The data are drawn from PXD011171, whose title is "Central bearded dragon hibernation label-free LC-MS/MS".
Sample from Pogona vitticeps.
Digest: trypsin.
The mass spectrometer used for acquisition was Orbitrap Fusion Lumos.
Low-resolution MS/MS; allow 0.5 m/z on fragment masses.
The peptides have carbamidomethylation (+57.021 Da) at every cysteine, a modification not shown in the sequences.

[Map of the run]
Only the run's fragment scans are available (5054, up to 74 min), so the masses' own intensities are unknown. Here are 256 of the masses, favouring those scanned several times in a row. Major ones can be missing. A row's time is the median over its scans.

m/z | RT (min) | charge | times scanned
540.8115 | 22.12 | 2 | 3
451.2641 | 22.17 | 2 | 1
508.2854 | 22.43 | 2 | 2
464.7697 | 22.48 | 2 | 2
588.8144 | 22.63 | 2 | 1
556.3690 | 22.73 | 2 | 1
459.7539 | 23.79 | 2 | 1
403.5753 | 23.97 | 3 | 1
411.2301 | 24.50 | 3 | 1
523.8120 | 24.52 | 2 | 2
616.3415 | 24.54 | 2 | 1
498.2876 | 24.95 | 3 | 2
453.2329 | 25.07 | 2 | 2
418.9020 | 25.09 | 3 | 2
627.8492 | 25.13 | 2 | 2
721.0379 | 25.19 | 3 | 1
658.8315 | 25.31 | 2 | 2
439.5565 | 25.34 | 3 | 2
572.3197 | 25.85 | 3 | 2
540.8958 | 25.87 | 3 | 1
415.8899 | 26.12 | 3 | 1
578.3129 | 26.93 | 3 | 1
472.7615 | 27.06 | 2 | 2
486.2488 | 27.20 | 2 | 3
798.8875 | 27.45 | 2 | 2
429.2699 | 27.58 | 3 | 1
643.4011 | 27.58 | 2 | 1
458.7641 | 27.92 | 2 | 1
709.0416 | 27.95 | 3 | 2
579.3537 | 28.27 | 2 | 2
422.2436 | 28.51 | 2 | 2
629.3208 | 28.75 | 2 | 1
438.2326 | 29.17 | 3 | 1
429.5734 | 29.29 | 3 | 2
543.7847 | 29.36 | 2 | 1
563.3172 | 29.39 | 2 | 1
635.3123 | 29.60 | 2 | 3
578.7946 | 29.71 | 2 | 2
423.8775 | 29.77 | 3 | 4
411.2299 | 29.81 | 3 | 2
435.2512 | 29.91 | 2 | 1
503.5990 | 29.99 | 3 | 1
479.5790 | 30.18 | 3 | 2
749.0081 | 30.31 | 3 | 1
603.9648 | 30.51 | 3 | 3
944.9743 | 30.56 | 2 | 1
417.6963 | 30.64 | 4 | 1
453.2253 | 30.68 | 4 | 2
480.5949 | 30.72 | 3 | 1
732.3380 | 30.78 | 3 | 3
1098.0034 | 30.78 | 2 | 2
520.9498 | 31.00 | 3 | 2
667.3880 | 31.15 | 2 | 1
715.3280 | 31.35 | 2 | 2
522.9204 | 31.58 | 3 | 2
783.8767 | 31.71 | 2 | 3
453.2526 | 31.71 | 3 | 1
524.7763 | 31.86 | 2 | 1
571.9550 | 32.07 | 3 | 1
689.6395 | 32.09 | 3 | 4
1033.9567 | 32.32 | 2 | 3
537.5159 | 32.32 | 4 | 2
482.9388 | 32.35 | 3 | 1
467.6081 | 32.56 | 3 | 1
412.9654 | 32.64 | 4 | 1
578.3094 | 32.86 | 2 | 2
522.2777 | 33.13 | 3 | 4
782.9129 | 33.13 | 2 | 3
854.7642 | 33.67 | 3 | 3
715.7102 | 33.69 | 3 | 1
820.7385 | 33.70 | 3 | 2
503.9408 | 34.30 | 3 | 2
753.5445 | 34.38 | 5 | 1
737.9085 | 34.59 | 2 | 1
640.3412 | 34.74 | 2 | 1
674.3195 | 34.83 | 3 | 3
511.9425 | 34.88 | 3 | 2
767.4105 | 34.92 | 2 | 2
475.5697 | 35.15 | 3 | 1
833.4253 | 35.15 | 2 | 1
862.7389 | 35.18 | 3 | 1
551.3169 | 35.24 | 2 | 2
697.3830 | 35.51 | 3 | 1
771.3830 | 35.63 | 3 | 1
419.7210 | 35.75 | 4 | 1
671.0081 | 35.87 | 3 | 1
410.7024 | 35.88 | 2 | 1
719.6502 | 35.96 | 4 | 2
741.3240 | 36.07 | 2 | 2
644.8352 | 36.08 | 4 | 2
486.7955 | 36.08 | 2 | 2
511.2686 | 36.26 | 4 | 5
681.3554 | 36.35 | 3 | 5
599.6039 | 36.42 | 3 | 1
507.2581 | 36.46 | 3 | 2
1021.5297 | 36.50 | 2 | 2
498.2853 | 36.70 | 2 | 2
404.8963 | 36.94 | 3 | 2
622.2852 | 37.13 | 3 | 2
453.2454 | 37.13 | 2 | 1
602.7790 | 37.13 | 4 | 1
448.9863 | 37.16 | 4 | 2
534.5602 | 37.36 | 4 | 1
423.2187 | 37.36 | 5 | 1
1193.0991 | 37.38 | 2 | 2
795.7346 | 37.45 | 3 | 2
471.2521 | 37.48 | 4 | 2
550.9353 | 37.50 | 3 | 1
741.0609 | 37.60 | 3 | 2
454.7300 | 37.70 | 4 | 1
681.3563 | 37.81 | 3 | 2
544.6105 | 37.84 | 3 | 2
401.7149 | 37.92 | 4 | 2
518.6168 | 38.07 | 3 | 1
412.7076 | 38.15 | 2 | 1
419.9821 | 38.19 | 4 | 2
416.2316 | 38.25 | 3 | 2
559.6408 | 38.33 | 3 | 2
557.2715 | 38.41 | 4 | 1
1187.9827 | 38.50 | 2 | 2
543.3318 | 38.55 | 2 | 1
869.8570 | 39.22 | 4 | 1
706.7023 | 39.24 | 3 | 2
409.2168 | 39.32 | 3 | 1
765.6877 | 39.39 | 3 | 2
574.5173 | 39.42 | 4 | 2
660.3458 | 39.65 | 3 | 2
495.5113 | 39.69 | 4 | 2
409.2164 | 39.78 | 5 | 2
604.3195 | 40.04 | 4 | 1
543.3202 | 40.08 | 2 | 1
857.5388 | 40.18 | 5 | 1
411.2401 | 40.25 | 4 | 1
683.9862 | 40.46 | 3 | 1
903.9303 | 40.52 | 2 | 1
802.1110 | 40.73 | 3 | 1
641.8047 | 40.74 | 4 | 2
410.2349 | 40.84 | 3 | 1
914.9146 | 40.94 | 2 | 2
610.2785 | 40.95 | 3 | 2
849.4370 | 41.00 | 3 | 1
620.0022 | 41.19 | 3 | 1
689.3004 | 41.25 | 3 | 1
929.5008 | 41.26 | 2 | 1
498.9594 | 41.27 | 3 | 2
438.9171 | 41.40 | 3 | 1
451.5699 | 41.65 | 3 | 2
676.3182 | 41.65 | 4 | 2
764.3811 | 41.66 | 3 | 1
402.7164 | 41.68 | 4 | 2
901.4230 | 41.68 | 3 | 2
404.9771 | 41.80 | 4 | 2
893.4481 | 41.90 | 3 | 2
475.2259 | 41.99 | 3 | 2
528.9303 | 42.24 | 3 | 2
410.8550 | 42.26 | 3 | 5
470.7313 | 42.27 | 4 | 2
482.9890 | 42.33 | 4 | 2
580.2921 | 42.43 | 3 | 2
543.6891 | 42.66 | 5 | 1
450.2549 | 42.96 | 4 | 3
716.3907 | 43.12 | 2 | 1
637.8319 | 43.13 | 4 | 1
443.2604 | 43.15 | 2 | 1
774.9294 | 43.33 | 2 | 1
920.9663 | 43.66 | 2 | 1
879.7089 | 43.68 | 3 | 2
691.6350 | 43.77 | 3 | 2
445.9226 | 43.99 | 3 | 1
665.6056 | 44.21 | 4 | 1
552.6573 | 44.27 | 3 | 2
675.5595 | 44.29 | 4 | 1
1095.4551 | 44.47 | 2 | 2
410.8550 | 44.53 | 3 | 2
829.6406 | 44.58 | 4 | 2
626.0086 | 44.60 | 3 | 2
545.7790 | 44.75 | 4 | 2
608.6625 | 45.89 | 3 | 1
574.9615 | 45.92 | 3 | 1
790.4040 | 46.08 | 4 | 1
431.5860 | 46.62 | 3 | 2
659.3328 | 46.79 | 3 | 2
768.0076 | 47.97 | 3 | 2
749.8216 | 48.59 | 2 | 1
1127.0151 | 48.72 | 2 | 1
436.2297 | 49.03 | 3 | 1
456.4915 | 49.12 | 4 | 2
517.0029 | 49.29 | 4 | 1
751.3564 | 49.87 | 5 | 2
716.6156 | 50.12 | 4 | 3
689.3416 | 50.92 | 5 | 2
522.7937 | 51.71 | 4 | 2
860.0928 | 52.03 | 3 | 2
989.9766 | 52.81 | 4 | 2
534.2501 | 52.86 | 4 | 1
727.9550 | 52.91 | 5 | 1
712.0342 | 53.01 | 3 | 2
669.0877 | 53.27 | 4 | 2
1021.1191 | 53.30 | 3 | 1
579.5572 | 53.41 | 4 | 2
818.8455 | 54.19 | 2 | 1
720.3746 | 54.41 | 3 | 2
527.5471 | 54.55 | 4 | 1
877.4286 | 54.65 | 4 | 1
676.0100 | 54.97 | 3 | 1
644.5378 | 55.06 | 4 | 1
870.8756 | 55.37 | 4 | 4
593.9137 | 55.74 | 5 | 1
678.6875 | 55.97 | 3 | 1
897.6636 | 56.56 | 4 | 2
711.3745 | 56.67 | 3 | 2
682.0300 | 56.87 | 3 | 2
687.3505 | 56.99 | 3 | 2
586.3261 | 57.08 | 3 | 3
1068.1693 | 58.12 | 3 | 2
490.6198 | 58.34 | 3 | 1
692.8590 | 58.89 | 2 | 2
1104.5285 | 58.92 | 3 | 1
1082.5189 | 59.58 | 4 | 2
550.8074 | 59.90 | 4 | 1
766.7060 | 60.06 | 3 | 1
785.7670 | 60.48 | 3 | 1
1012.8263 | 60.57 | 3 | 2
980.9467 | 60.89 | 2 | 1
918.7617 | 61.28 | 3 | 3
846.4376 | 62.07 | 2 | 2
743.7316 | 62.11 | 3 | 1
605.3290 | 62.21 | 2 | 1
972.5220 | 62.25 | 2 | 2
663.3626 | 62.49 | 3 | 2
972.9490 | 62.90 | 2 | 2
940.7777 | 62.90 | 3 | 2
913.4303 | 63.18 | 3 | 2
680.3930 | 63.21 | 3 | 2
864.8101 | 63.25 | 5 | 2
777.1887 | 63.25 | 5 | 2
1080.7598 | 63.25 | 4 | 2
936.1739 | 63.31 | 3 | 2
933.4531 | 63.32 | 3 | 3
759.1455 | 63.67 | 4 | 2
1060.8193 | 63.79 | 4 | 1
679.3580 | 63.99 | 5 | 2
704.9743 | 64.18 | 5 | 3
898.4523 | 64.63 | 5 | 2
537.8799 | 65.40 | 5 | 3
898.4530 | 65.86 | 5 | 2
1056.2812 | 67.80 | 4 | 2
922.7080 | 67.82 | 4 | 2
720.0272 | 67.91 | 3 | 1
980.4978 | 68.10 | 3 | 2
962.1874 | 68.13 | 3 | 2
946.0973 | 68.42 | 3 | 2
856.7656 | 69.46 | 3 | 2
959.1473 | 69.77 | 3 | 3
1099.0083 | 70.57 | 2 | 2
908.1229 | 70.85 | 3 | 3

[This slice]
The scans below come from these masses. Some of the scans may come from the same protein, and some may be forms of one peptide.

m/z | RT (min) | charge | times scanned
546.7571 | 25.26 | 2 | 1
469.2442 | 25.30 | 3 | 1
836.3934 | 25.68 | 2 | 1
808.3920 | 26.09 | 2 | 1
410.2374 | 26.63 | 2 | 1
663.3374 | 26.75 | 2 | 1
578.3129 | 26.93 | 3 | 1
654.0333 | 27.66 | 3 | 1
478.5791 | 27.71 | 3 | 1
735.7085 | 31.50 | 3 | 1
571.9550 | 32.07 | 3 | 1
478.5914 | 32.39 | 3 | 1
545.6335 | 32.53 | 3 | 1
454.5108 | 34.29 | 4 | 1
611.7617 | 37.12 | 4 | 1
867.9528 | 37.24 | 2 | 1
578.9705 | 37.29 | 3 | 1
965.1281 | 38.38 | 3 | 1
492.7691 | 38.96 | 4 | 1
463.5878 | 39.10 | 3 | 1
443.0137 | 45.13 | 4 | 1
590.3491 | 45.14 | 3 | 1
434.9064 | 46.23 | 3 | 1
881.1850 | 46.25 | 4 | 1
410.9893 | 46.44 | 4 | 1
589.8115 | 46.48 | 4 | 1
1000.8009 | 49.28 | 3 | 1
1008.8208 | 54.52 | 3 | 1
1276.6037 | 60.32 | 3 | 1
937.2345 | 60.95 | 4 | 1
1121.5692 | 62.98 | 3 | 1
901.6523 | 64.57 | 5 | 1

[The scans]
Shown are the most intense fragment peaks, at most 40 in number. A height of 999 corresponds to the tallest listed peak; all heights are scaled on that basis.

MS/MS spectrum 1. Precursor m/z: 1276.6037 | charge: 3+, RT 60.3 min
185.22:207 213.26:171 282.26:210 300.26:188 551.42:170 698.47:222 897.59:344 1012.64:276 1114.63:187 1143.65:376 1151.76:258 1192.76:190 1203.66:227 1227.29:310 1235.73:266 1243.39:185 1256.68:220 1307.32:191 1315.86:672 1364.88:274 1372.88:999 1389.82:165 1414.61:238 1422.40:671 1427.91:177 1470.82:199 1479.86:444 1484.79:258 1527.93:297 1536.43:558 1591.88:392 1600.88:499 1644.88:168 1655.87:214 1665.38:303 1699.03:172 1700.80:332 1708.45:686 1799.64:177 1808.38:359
Putative peptide: LVSLSEQNLVDCSRPEGNQGCNGGLMDQAFQYIK - 99%
From: Procathepsin L (CTSL, A0A6J0UL99)
Assigned peaks: {"a2": 185.22, "b2": 213.26, "b3-18": 282.26, "b3": 300.26, "y4": 551.42, "y5": 698.47, "y7": 897.59, "y8": 1012.64, "y9": 1143.65, "y22^2": 1235.73, "y10": 1256.68, "y23^2": 1315.86, "y24^2": 1372.88, "y25^2": 1422.40, "y13": 1484.79, "y27^2": 1536.43, "y14": 1644.88, "y29-18^2": 1655.87, "b15": 1699.03, "y30^2": 1708.45, "y32-18^2": 1799.64, "y32^2": 1808.38}

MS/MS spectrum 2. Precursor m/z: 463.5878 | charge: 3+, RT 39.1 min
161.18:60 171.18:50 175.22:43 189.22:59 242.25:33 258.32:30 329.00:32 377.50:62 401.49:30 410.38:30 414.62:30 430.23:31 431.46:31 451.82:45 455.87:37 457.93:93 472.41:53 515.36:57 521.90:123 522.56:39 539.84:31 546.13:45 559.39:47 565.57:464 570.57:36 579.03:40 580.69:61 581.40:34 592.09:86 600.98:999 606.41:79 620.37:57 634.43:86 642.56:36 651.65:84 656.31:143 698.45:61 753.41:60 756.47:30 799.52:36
Putative peptide: STASSRTPEAIIR - 99%
From: Centrosomal protein of 170 kDa isoform X3 (CEP170, A0ABM5FUV3)
Assigned peaks: {"a2": 161.18, "b2-18": 171.18, "y1": 175.22, "b2": 189.22, "b3-18": 242.25, "y3": 401.49, "p-18^3": 457.93, "y4": 472.41, "y9^2": 521.90, "y10^2": 565.57, "y11-18^2": 592.09, "y11^2": 600.98, "y12^2": 651.65, "y6": 698.45, "y7": 799.52}

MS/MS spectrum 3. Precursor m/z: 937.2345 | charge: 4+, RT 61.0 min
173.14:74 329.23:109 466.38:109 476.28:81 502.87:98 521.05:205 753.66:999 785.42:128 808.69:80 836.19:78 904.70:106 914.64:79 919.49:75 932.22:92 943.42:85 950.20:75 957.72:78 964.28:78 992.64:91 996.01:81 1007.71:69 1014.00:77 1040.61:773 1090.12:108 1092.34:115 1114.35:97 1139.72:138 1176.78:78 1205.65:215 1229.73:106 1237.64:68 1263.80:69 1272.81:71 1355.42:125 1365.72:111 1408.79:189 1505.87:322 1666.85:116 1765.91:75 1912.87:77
Putative peptide: SIQFVDWCPTGFKVGINYQPPTAVPGGDLAKVQR - 90%
From: Tubulin alpha chain (TUBA4A, A0A6J0THA7)
Assigned peaks: {"a2": 173.14, "b3": 329.23, "b4": 476.28, "y10^2": 521.05, "y15^2": 753.66, "y9": 943.42, "y27^3": 957.72, "y10": 1040.61, "y11": 1139.72, "y14": 1408.79, "y15": 1505.87}

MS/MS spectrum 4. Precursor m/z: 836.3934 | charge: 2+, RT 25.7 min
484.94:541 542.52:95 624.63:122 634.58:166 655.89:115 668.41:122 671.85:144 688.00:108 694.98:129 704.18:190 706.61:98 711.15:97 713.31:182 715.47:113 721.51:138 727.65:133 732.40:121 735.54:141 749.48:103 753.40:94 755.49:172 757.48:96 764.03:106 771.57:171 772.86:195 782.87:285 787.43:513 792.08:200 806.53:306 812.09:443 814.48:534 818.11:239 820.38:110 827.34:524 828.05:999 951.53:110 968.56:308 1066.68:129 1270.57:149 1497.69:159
Putative peptide: TQSSGQDGRSHEQVR - 99%
From: Phosphatidylinositol 4-phosphate 5-kinase type-1 gamma isoform X1 (PIP5K1C, A0ABM5ELM6)
Assigned peaks: {"y8^2": 484.94, "y9^2": 542.52, "y5": 668.41, "b7": 704.18, "b14^2": 749.48, "y6": 755.49, "p-18^2": 827.34, "y8-17": 951.53, "y8": 968.56, "b12": 1270.57, "b14": 1497.69}

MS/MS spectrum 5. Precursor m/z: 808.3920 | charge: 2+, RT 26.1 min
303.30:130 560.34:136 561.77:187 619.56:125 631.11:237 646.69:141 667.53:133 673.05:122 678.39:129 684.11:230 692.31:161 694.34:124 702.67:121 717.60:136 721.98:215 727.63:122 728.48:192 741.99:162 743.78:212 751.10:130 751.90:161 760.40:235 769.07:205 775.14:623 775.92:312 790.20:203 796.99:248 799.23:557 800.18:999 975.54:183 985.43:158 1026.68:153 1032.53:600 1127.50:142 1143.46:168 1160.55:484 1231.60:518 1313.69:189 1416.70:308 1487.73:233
Putative peptide: KAGQAQGSQEAAGEQR - 99%
From: Microtubule-associated protein 1A isoform X1 (MAP1A, A0ABM5EWX5)
Assigned peaks: {"y2": 303.30, "y5": 560.34, "b8": 728.48, "y7": 760.40, "p-18^2": 799.23, "y9": 975.54, "b10": 985.43, "y10": 1032.53, "b12": 1127.50, "y11-17": 1143.46, "y11": 1160.55, "y12": 1231.60, "b14": 1313.69, "y14": 1416.70, "y15": 1487.73}

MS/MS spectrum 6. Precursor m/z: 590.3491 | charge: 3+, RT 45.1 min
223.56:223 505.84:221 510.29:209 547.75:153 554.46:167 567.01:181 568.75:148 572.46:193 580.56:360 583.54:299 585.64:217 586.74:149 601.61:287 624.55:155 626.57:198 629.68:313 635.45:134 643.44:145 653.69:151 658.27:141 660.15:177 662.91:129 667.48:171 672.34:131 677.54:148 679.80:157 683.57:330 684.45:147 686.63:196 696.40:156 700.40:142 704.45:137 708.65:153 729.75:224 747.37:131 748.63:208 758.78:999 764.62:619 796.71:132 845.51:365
Putative peptide: KIPKTDLKPFTPEVR - 99%
From: Microtubule-associated protein 1A isoform X1 (MAP1A, A0ABM5EWX5)
Assigned peaks: {"y13^3": 510.29, "y5-18": 583.54, "y5 or y10^2": 601.61, "b11-18^2": 626.57, "b11^2": 635.45, "b6": 683.57, "b6 M+1": 684.45, "y6 or b13^2": 748.63, "y13^2": 764.62, "b7": 796.71, "y7": 845.51}

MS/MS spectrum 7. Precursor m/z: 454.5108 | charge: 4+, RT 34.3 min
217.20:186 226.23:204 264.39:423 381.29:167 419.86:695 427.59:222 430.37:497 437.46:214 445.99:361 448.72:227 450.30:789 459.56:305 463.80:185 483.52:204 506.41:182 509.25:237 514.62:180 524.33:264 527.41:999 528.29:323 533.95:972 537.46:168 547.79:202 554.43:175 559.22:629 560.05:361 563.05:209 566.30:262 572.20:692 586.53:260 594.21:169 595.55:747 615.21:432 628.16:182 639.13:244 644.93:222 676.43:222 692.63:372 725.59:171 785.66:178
Putative peptide: TDSKESLKSSPKPLAVK - 99%
From: Microtubule-associated protein 1A isoform X1 (MAP1A, A0ABM5EWX5)
Assigned peaks: {"b2": 217.20, "y5^2": 264.39, "b7^2": 381.29, "y4": 430.37, "p-18^4": 450.30, "y9^2": 463.80, "y5-18": 509.25, "y5": 527.41, "y5 M+1": 528.29, "y15^3": 533.95, "y12^2": 628.16, "b12^2": 644.93, "y13^2": 692.63, "b15^2": 785.66}

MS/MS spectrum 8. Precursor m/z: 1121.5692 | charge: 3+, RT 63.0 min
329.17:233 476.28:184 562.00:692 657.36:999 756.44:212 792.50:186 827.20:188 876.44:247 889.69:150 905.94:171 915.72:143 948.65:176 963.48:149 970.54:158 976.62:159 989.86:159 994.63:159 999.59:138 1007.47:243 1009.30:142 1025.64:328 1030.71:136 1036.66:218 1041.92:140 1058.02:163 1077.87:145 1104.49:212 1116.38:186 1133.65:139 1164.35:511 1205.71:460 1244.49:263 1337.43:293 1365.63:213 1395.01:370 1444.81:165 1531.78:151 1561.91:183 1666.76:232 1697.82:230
Relative to scan 3, this peptide measures about 383.22 Da lighter. The peaks in common include scan 3's b3 and b4. Moved by the same mass, divided by the ion's charge: that scan's y10 to 657.36 (y7 here), y11 to 756.44 (y8 here), y14 to 1025.64 (y11 here), y15^2 to 562.00 (y12^2 here).
Putative peptide: SIQFVDWCPTGFKVGINYQPPTAVPGGDLAK - 90%
From: Tubulin alpha chain (TUBA4A, A0A6J0THA7)
Assigned peaks: {"b3": 329.17, "b4": 476.28, "y12^2": 562.00, "y7": 657.36, "y8": 756.44, "b7": 876.44, "y27^3 or y19^2": 963.48, "y11-18": 1007.47, "y11": 1025.64, "y20^2": 1036.66, "b9": 1133.65, "y23^2": 1164.35, "y24^2": 1244.49, "y25^2": 1337.43, "y26^2": 1395.01, "y17": 1697.82}

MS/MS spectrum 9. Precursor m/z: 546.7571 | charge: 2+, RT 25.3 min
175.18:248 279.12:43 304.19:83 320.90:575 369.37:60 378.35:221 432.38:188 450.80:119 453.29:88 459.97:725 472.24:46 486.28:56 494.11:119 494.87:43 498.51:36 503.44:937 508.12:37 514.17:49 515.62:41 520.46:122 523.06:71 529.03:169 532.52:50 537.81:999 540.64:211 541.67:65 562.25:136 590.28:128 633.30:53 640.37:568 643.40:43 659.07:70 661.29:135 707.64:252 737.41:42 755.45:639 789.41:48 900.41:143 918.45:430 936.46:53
Putative peptide: SSYDHAKER - 99%
From: Microtubule-associated protein 1A isoform X1 (MAP1A, A0ABM5EWX5)
Assigned peaks: {"y1 or b2": 175.18, "y2": 304.19, "y5^2": 320.90, "y6-18^2": 369.37, "y6^2": 378.35, "y3": 432.38, "y7-18^2 or b8-18^2": 450.80, "b4": 453.29, "y7^2 or b8^2": 459.97, "y4-17": 486.28, "y4": 503.44, "p-18^2": 537.81, "a5": 562.25, "b5": 590.28, "a6": 633.30, "y5": 640.37, "b6-18": 643.40, "b6": 661.29, "y6-18": 737.41, "y6": 755.45, "b7": 789.41, "b8-18": 900.41, "y7": 918.45}

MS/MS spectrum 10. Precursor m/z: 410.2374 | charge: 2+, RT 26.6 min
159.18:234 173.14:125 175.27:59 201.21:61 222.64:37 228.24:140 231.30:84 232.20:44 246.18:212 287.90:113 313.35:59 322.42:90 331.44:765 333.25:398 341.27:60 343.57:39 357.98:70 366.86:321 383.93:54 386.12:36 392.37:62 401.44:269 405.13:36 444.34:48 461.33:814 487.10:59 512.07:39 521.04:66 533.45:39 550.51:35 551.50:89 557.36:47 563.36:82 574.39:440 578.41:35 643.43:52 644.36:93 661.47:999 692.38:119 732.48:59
Putative peptide: SASLKTGR - 99%
From: Microtubule-associated protein 1A isoform X1 (MAP1A, A0ABM5EWX5)
Assigned peaks: {"b2": 159.18, "y1": 175.27, "b3-18": 228.24, "y4^2": 231.30, "y2": 232.20, "b3": 246.18, "y5^2": 287.90, "y6-18^2": 322.42, "y6^2": 331.44, "y3": 333.25, "b4-18": 341.27, "y7^2": 366.86, "p-18^2": 401.44, "y4-17": 444.34, "y4": 461.33, "y5-17": 557.36, "y5": 574.39, "y6-18": 643.43, "y6-17": 644.36, "y6": 661.47, "y7": 732.48}

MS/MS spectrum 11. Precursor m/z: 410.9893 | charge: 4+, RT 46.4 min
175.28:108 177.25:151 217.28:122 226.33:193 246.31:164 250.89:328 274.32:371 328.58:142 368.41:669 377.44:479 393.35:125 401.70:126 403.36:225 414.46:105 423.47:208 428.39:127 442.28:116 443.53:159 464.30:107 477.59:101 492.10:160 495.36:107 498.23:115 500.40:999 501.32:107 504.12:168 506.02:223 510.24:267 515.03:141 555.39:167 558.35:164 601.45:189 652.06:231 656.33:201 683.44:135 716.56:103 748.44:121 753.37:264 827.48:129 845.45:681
Putative peptide: IPKTDLKPFTPEVR - 99%
From: Microtubule-associated protein 1A isoform X1 (MAP1A, A0ABM5EWX5)
Assigned peaks: {"y1": 175.28, "y4^2": 250.89, "y2": 274.32, "y3": 403.36, "y7^2": 423.47, "y4": 500.40, "y4 M+1": 501.32, "b5": 555.39, "y5": 601.45, "y11^2": 652.06, "y6": 748.44, "y7": 845.45}

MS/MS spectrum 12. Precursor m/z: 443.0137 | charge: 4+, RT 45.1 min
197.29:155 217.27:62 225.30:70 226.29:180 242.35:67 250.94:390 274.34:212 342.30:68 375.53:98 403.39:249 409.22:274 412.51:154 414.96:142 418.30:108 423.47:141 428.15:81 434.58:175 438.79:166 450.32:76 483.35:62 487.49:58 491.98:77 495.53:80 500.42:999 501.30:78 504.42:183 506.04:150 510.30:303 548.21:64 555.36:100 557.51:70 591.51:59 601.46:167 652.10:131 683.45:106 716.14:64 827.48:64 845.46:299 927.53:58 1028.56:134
The same neutral mass as scan 6, in a different charge state and at about the same time. Recurring here: scan 6's b6, y7 and y13^3.
Putative peptide: KIPKTDLKPFTPEVR - 99%
From: Microtubule-associated protein 1A isoform X1 (MAP1A, A0ABM5EWX5)
Assigned peaks: {"b2-17": 225.30, "b2": 242.35, "y4^2": 250.94, "y2": 274.34, "b6^2": 342.30, "y3": 403.39, "y7^2": 423.47, "p-18^4": 438.79, "b4-17": 450.32, "y4-17": 483.35, "y8^2": 487.49, "y4": 500.42, "y4 M+1": 501.30, "y13^3": 510.30, "y5": 601.46, "y11^2": 652.10, "b6": 683.45, "y12^2": 716.14, "y7-18": 827.48, "y7": 845.46}

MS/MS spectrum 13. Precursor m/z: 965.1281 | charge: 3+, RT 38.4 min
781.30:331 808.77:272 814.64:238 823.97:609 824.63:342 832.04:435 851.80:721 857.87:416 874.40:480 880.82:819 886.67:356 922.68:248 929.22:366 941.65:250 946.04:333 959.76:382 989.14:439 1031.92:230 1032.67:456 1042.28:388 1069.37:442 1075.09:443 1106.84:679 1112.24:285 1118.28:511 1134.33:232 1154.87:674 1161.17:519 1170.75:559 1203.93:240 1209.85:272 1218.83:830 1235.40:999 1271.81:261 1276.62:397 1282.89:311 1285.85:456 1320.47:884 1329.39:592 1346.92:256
Putative peptide: AEEKQAVAERERPPAPPPEEQETSMS - 99%
From: Caytaxin isoform X1 (ATCAY, A0ABM5ELT3)
Assigned peaks: {"b15^2": 832.04, "b16^2": 880.82, "b24^3": 886.67, "b17^2": 929.22, "y25^3": 941.65, "b19^2": 1042.28, "y19^2": 1069.37, "b20^2": 1106.84, "y10": 1134.33, "y21^2": 1154.87, "b21^2": 1170.75, "y22-18^2": 1209.85, "y22^2": 1218.83, "b22^2": 1235.40, "y23^2": 1282.89, "b23^2": 1285.85, "b24^2": 1329.39, "y24^2": 1346.92}

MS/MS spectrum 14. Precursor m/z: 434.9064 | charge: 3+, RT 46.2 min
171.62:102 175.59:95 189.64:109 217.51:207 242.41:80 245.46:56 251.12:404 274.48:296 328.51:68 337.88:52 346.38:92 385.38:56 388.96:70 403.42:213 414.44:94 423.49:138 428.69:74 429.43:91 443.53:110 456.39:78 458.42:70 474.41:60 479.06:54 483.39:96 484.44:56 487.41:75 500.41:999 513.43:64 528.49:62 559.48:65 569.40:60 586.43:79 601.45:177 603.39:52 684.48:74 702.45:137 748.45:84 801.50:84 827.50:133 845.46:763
Compared with scan 11, the neutral mass is about 338.23 Da lighter. Recurring here: scan 11's y2, y3, y4, y4^2, y6, y7 and y7^2.
Putative peptide: TDLKPFTPEVR - 99%
From: Microtubule-associated protein 1A isoform X1 (MAP1A, A0ABM5EWX5)
Assigned peaks: {"y4^2": 251.12, "y2": 274.48, "y3-18": 385.38, "y3": 403.42, "y7-18^2": 414.44, "y7^2": 423.49, "b4": 458.42, "y4-17": 483.39, "y8^2": 487.41, "y4": 500.41, "y5 or y10^2": 601.45, "b6-18": 684.48, "b6": 702.45, "y6": 748.45, "y7": 845.46}

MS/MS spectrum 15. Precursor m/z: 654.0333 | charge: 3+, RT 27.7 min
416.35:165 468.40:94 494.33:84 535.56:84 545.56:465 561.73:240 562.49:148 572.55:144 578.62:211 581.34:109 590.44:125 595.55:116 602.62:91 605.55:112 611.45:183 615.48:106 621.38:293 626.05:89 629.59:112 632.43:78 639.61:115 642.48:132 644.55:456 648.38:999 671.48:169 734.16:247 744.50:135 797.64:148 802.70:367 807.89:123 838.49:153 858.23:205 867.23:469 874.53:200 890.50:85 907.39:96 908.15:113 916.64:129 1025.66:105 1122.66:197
Putative peptide: VKEHSEKPPEKPVKAEK - 99%
From: Microtubule-associated protein 1A isoform X1 (MAP1A, A0ABM5EWX5)
Assigned peaks: {"b8^2": 468.40, "b4": 494.33, "y14^3": 535.56, "y10^2": 561.73, "b10-18^2 or y15-18^3": 572.55, "y15^3": 578.62, "b5 or b10^2": 581.34, "b16^3": 605.55, "y16^3": 621.38, "y11^2": 626.05, "p-18^3": 648.38, "y6": 671.48, "y13^2": 734.16, "y14^2": 802.70, "b14^2": 807.89, "b7": 838.49, "y15^2": 867.23, "y9": 1025.66, "y10": 1122.66}

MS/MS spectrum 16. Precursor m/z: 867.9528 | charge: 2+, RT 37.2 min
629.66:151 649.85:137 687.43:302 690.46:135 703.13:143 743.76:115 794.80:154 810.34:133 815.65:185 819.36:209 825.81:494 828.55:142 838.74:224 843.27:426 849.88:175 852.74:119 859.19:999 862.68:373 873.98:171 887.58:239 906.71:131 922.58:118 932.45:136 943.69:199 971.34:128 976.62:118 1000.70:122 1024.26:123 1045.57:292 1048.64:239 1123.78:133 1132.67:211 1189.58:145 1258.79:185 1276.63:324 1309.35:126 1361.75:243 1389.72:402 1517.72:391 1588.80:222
Putative peptide: RVQSTDSLGTSGSLQAK - 99%
From: Rab GTPase-binding effector protein 1 (RABEP1, A0ABM5EMP3)
Assigned peaks: {"b6": 687.43, "y7": 690.46, "p-18^2": 859.19, "b8": 887.58, "b10": 1045.57, "y11": 1048.64, "b11": 1132.67, "b12": 1189.58, "b13": 1276.63, "a14": 1361.75, "b14": 1389.72, "b15": 1517.72, "b16": 1588.80}

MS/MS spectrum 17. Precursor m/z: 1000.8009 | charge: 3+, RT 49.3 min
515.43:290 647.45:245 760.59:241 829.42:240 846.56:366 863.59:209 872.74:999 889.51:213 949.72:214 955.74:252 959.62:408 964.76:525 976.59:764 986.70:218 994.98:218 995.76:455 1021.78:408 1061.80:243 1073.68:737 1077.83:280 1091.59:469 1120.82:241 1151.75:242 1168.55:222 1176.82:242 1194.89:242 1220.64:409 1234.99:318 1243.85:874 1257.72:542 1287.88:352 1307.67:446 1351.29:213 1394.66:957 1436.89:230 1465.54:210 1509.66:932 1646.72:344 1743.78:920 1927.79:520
Putative peptide: KGELSPSFINPSPHDSSEDSELSQAEGR - 99%
From: Microtubule-associated protein 1A isoform X1 (MAP1A, A0ABM5EWX5)
Assigned peaks: {"b5": 515.43, "y6": 647.45, "y7": 760.59, "b8-17 or y23^3": 829.42, "b8": 846.56, "y16-18^2": 863.59, "y16^2": 872.74, "y8": 889.51, "b18^2": 955.74, "b9": 959.62, "y18^2": 964.76, "y9": 976.59, "p-18^3": 994.98, "y19^2": 1021.78, "b10": 1073.68, "y20^2": 1077.83, "y10": 1091.59, "b21^2": 1120.82, "y21^2": 1151.75, "b22-18^2": 1168.55, "y22^2": 1194.89, "y11": 1220.64, "y23^2": 1243.85, "b12": 1257.72, "y12": 1307.67, "y13": 1394.66, "y27^2": 1436.89, "y14": 1509.66, "y15": 1646.72, "y16": 1743.78, "y18": 1927.79}

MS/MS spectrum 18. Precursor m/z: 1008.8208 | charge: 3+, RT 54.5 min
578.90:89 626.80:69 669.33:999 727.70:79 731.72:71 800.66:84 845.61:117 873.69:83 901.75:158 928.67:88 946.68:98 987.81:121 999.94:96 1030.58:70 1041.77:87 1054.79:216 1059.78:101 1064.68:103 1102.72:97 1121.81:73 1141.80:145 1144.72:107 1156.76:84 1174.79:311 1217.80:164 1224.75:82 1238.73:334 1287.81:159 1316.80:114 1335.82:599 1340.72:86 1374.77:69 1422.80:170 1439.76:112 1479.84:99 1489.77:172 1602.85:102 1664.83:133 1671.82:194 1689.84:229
Putative peptide: SVYHTQETLDISDLSPPSPTETPQEPR - 99%
From: Microtubule-associated protein 1A isoform X1 (MAP1A, A0ABM5EWX5)
Assigned peaks: {"y5": 626.80, "y6": 727.70, "b7 or b15^2": 845.61, "b8-18": 928.67, "b8": 946.68, "b9-18": 1041.77, "y9": 1054.79, "b9": 1059.78, "y10": 1141.80, "b10-18": 1156.76, "b10": 1174.79, "y11": 1238.73, "b11": 1287.81, "y12": 1335.82, "b12": 1374.77, "y13": 1422.80, "b13": 1489.77, "b14": 1602.85, "b15": 1689.84}

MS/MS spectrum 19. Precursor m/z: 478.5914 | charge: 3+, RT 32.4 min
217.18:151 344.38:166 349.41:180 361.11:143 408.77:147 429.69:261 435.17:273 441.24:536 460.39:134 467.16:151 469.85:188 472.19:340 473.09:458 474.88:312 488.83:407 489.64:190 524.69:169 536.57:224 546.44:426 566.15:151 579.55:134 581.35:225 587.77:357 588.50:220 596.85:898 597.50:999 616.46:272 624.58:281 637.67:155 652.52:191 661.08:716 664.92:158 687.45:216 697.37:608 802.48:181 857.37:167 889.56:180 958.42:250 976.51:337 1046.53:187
Putative peptide: IKTDSSDALRAEK - 99%
From: Microtubule-associated protein 1A isoform X1 (MAP1A, A0ABM5EWX5)
Assigned peaks: {"y6^2": 344.38, "y12^3 or b4-17": 441.24, "y9^2": 488.83, "y10^2": 546.44, "y11^2": 596.85, "y5": 616.46, "y12^2": 661.08, "y6": 687.45, "y7": 802.48, "y8": 889.56, "y9": 976.51}

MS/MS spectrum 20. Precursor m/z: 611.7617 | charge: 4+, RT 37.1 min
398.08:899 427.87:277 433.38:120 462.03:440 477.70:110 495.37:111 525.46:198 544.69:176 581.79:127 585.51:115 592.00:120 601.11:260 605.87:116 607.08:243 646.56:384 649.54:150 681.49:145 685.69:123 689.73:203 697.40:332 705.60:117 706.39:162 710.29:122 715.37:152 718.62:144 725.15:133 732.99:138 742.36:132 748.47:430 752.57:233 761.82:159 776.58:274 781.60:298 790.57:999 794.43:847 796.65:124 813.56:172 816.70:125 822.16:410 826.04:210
Putative peptide: AEDHGDASHELESSGGAPSDYGQK - 99%
From: Microtubule-associated protein 1A isoform X1 (MAP1A, A0ABM5EWX5)
Assigned peaks: {"y8^2": 433.38, "y9^2": 462.03, "y4": 495.37, "b11^2": 581.79, "b12^2": 646.56, "y6": 697.40, "b15^2": 761.82, "b16^2": 790.57, "y7": 794.43, "b17^2": 826.04}

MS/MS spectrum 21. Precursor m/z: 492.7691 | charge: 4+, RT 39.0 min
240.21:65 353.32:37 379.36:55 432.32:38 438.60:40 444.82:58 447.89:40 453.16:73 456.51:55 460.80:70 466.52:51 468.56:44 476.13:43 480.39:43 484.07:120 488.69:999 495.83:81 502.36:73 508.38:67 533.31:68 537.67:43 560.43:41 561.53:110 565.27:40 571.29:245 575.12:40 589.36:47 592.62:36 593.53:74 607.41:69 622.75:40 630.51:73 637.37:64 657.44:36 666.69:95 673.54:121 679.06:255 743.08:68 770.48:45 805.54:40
Putative peptide: EKLLKPHVEEKEEGFR - 99%
From: Microtubule-associated protein 1A isoform X1 (MAP1A, A0ABM5EWX5)
Assigned peaks: {"b2-18": 240.21, "y3": 379.36, "p-18^4": 488.69, "y12^3": 495.83, "y4": 508.38, "y14^3": 571.29, "y10^2": 630.51, "y5": 637.37, "b11^2": 666.69, "y11^2": 679.06, "y12^2": 743.08}

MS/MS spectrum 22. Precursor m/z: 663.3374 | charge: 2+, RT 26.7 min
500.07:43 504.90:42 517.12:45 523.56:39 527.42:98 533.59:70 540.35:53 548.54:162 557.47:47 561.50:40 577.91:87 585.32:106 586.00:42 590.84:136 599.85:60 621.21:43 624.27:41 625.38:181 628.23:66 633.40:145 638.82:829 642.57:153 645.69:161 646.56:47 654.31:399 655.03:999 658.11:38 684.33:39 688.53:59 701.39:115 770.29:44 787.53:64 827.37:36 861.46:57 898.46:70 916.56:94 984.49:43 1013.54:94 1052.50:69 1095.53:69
Putative peptide: RRDSADQGPAPR - 99%
From: Phosphatidylinositol 4,5-bisphosphate 5-phosphatase A (INPP5J, A0ABM5F1W0)
Assigned peaks: {"y11^2": 585.32, "y6": 625.38, "p-18^2": 654.31, "b6-17": 684.33, "b6": 701.39, "y9": 898.46, "y10": 1013.54}

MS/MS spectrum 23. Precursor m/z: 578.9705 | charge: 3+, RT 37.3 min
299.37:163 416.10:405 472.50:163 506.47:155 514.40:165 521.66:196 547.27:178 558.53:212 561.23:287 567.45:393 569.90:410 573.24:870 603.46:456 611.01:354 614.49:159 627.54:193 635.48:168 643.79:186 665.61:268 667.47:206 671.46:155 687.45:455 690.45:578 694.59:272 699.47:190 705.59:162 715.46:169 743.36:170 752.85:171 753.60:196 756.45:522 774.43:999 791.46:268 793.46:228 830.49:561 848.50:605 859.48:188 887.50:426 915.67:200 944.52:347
The same neutral mass as scan 16, in a different charge state and at about the same time. Recurring here: that scan's b6, b8 and y7.
Putative peptide: RVQSTDSLGTSGSLQAK - 90%
From: Rab GTPase-binding effector protein 1 (RABEP1, A0ABM5EMP3)
Assigned peaks: {"y10-18^2 or b9^2": 472.50, "b10-18^2": 514.40, "p-18^3": 573.24, "y6": 603.46, "y14-18^2": 667.47, "b6": 687.45, "y7": 690.45, "b7-18": 756.45, "b7": 774.43, "y8": 791.46, "y9": 848.50, "b8": 887.50, "b9": 944.52}

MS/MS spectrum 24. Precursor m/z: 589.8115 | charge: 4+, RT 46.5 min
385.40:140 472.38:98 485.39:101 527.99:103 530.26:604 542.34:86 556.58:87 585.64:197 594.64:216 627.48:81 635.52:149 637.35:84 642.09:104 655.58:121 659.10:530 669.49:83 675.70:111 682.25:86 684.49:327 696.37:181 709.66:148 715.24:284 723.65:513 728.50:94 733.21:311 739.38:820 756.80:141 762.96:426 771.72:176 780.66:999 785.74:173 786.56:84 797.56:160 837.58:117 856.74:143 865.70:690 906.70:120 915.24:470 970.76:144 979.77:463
Putative peptide: AAAGKEVGLNEEEPRVAPYSLR - 99%
From: Torsin-1A-interacting protein 1 (LOC110077059, A0A6J0TEG4)
Assigned peaks: {"y10^2": 594.64, "b7": 627.48, "y5": 635.52, "y11^2": 659.10, "b8": 684.49, "y18^3": 696.37, "y12^2": 723.65, "y13^2": 780.66, "b9": 797.56, "y15^2": 865.70, "y16^2": 915.24, "y17^2": 979.77}

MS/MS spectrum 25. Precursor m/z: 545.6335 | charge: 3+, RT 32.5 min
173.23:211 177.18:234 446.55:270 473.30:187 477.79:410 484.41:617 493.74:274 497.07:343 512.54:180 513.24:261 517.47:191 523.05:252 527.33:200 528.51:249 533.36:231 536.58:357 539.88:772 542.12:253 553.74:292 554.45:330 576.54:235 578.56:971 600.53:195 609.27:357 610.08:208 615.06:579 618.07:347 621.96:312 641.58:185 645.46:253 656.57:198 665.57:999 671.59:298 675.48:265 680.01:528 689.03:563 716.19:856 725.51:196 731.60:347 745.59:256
Putative peptide: GFTGDKKDSSKPLVR - 90%
From: Centrosomal protein of 170 kDa isoform X3 (CEP170, A0ABM5FUV3)
Assigned peaks: {"a2": 177.18, "y13^3": 477.79, "y4": 484.41, "b10^2": 512.54, "p-18^3": 539.88, "b11^2": 576.54, "y12^2": 665.57, "y13^2": 716.19}

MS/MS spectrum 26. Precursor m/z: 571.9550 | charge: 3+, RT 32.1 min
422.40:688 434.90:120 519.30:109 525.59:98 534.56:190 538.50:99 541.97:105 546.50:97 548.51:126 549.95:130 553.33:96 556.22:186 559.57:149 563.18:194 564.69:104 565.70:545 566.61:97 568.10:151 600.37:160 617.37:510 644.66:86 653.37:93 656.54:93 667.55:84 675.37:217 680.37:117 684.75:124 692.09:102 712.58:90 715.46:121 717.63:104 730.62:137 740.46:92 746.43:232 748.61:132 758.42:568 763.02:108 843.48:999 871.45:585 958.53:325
Putative peptide: EGERGASALPAEENRK - 90%
From: Microtubule-associated protein 1A isoform X1 (MAP1A, A0ABM5EWX5)
Assigned peaks: {"y7^2": 422.40, "b6": 600.37, "y5": 675.37, "y6": 746.43, "b8": 758.42, "y7": 843.48, "b9": 871.45}

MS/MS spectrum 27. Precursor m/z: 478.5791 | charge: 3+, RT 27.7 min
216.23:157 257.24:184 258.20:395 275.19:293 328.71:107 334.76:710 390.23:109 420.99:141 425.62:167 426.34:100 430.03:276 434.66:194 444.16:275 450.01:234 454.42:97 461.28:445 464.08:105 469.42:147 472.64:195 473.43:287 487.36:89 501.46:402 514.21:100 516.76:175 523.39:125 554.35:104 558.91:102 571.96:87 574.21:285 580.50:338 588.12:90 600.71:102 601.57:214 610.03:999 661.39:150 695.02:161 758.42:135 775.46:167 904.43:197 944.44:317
Putative peptide: SKADKENSLADQK - 99%
From: Microtubule-associated protein 1A isoform X1 (MAP1A, A0ABM5EWX5)
Assigned peaks: {"b2": 216.23, "y2-18": 257.24, "y2-17": 258.20, "y2": 275.19, "y3": 390.23, "y4": 461.28, "p-18^3": 472.64, "b9^2": 487.36, "y9^2": 516.76, "y5 or y10^2": 574.21, "b11^2": 580.50, "y11^2": 610.03, "y6": 661.39, "y7-17": 758.42, "y7": 775.46, "y8": 904.43}

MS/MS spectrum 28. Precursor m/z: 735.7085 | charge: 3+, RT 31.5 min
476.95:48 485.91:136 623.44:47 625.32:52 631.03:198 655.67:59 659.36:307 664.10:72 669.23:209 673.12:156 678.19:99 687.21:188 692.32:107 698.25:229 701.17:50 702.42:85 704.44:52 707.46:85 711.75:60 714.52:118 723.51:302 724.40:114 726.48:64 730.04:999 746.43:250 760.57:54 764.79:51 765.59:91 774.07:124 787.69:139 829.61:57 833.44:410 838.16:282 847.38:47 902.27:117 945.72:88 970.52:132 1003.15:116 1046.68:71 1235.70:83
Putative peptide: LSDSKTKSLSSTHSSPSVNSR - 99%
From: Centrosomal protein of 170 kDa isoform X3 (CEP170, A0ABM5FUV3)
Assigned peaks: {"y9^2": 485.91, "y12^2": 623.44, "y18^3": 631.03, "y6": 659.36, "y19^3": 669.23, "b13^2": 687.21, "y20^3": 698.25, "y14-18^2": 714.52, "y14^2": 723.51, "p-18^3": 730.04, "y7": 746.43, "b7": 760.57, "b15^2": 774.07, "y15^2": 787.69, "y8": 833.44, "y16^2": 838.16, "b8": 847.38, "y17^2": 902.27, "y18^2": 945.72, "y9": 970.52, "y19^2": 1003.15, "y20^2": 1046.68, "b12": 1235.70}

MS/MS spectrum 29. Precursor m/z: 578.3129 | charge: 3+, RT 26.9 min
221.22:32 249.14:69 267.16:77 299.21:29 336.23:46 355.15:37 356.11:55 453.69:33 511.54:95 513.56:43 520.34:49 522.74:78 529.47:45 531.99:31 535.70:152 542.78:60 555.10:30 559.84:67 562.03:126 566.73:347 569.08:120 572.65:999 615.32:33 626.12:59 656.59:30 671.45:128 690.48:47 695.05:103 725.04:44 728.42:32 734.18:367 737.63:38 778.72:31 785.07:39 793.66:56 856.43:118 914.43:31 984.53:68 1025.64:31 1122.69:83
Compared with scan 15, this peptide measures about 227.16 Da lighter. Recurring here: scan 15's y6, y9, y10, y10^2, y11^2, y13^2 and y14^3. Moved by the same mass: scan 15's b4 to 267.16 (b2 here).
Putative peptide: EHSEKPPEKPVKAEK - 99%
From: Microtubule-associated protein 1A isoform X1 (MAP1A, A0ABM5EWX5)
Assigned peaks: {"b2-18": 249.14, "b2": 267.16, "y9^2": 513.56, "b9^2": 531.99, "y14^3": 535.70, "y10^2": 562.03, "p-18^3": 572.65, "y11^2": 626.12, "y6": 671.45, "y13-18^2": 725.04, "y13^2": 734.18, "b14-18^2": 785.07, "y9": 1025.64, "y10": 1122.69}

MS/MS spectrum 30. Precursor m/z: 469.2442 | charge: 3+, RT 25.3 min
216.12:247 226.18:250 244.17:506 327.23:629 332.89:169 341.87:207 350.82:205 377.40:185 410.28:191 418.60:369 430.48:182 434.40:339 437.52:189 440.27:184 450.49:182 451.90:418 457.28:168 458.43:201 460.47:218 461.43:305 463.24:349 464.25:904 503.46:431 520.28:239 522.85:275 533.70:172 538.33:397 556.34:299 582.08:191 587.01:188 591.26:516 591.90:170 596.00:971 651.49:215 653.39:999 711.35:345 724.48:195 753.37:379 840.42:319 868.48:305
Putative peptide: SQGKHGSAPSPQPK - 99%
From: FYVE, RhoGEF and PH domain-containing protein 4 isoform X1 (FGD4, A0A6J0TNX6)
Assigned peaks: {"b2": 216.12, "y2-18": 226.18, "y2": 244.17, "y6^2": 327.23, "b7-18^2": 332.89, "b7^2": 341.87, "b8^2": 377.40, "y13^3": 440.27, "b10-18^2": 460.47, "p-18^3": 463.24, "y10^2": 503.46, "b5-18": 520.28, "b5": 538.33, "y5": 556.34, "b12^2": 582.08, "y12-18^2": 587.01, "y12^2": 596.00, "y6": 653.39, "y7": 724.48, "b8": 753.37, "y9": 868.48}

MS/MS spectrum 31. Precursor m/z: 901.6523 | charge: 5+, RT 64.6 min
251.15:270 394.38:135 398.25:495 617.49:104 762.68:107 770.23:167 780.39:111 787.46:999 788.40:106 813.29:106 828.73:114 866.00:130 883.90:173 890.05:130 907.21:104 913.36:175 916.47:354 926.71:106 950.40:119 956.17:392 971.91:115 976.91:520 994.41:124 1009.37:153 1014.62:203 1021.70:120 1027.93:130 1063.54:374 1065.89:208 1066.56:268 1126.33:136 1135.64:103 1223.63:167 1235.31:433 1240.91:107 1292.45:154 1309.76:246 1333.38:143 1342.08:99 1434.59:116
Putative peptide: IHFPLATYAPVISAEKAYHEQLSVAEITNSCFEPANQMVK - 90%
From: Tubulin alpha chain (TUBA4A, A0A6J0THA7)
Assigned peaks: {"b2": 251.15, "y7^2": 394.38, "b3": 398.25, "b7": 780.39, "y7": 787.46, "y7 M+1": 788.40, "b25^3": 913.36, "y8": 916.47, "b26^3": 956.17, "b9": 1014.62, "b28^3": 1027.93, "y9": 1063.54, "b29^3": 1065.89, "y10": 1223.63, "b22^2": 1240.91}

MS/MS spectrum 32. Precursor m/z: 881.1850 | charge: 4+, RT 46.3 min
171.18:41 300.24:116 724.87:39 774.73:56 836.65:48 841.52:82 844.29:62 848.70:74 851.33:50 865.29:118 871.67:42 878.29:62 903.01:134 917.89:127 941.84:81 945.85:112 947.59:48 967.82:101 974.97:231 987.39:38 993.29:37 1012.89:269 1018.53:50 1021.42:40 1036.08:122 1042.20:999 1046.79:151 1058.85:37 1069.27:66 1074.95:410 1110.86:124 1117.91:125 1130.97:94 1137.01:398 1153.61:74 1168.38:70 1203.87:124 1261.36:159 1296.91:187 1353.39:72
Putative peptide: LGEVSDSELADADKASVASEVSTTSSTSKPPSGRR - 99%
From: Centrosomal protein of 170 kDa isoform X3 (CEP170, A0ABM5FUV3)
Assigned peaks: {"b2": 171.18, "b3": 300.24, "y14^2": 724.87, "y15^2": 774.73, "y25^3": 841.52, "b17^2": 844.29, "y18^2": 917.89, "y28^3 or b29-18^3": 945.85, "y19^2": 967.82, "y29^3": 974.97, "y30^3": 1012.89, "y31-18^3": 1036.08, "y31^3": 1042.20, "y21^2": 1046.79, "y32^3": 1074.95, "y22^2": 1110.86, "y33^3": 1117.91, "y34^3": 1137.01, "y23^2": 1168.38, "y24^2": 1203.87, "y25^2": 1261.36, "y26^2": 1296.91, "y27^2": 1353.39}

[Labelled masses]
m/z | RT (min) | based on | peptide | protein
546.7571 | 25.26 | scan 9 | SSYDHAKER | MAP1A
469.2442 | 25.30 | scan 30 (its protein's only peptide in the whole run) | SQGKHGSAPSPQPK | FGD4 (rests on one peptide)
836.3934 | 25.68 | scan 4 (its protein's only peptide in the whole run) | TQSSGQDGRSHEQVR | PIP5K1C (rests on one peptide)
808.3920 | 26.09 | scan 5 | KAGQAQGSQEAAGEQR | MAP1A
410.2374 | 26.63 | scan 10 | SASLKTGR | MAP1A
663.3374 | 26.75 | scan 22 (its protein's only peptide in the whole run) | RRDSADQGPAPR | INPP5J (rests on one peptide)
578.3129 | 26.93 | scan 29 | EHSEKPPEKPVKAEK | MAP1A
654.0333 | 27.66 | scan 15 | VKEHSEKPPEKPVKAEK | MAP1A
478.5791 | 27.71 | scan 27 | SKADKENSLADQK | MAP1A
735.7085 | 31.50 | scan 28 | LSDSKTKSLSSTHSSPSVNSR | CEP170
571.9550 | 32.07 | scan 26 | EGERGASALPAEENRK | MAP1A
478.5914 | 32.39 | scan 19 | IKTDSSDALRAEK | MAP1A
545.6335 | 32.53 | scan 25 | GFTGDKKDSSKPLVR | CEP170
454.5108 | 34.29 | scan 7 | TDSKESLKSSPKPLAVK | MAP1A
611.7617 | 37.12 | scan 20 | AEDHGDASHELESSGGAPSDYGQK | MAP1A
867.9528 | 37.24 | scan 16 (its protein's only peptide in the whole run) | RVQSTDSLGTSGSLQAK | RABEP1 (rests on one peptide)
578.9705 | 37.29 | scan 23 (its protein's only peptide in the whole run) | RVQSTDSLGTSGSLQAK | RABEP1 (rests on one peptide)
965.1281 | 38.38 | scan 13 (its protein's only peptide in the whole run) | AEEKQAVAERERPPAPPPEEQETSMS | ATCAY (rests on one peptide)
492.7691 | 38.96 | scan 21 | EKLLKPHVEEKEEGFR | MAP1A
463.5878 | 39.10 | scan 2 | STASSRTPEAIIR | CEP170
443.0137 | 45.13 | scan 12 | KIPKTDLKPFTPEVR | MAP1A
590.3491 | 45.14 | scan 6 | KIPKTDLKPFTPEVR | MAP1A
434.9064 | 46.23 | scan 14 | TDLKPFTPEVR | MAP1A
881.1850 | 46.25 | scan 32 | LGEVSDSELADADKASVASEVSTTSSTSKPPSGRR | CEP170
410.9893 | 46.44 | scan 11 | IPKTDLKPFTPEVR | MAP1A
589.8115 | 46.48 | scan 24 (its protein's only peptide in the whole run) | AAAGKEVGLNEEEPRVAPYSLR | Torsin-1A-interacting protein 1 (A0A6J0TEG4) (rests on one peptide)
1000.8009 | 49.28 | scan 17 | KGELSPSFINPSPHDSSEDSELSQAEGR | MAP1A
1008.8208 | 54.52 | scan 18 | SVYHTQETLDISDLSPPSPTETPQEPR | MAP1A
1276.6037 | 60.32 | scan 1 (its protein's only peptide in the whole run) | LVSLSEQNLVDCSRPEGNQGCNGGLMDQAFQYIK | CTSL (rests on one peptide)
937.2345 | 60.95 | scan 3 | SIQFVDWCPTGFKVGINYQPPTAVPGGDLAKVQR | TUBA4A
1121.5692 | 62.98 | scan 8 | SIQFVDWCPTGFKVGINYQPPTAVPGGDLAK | TUBA4A
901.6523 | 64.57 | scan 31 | IHFPLATYAPVISAEKAYHEQLSVAEITNSCFEPANQMVK | TUBA4A

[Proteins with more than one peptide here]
- Scans 2, 25, 28 and 32: 4 peptides of Centrosomal protein of 170 kDa isoform X3 (CEP170, A0ABM5FUV3). These scans cover residues 882-896, 1168-1202, 1234-1246 and 1272-1292 of its 1655 residues.
- Scans 3, 8 and 31: 3 peptides of Tubulin alpha chain (TUBA4A, A0A6J0THA7). These scans cover residues 265-304 and 340-373 of its 448 residues.
- Scans 5, 6, 7, 9, 10, 11, 12, 14, 15, 17, 18, 19, 20, 21, 26, 27 and 29: 16 peptides of Microtubule-associated protein 1A isoform X1 (MAP1A, A0ABM5EWX5). These scans cover residues 536-552, 573-602, 669-683, 702-714, 721-736, 911-926, 1378-1404, 1476-1484, 2082-2089, 2692-2715, 2724-2751 and 2932-2947 of its 3096 residues.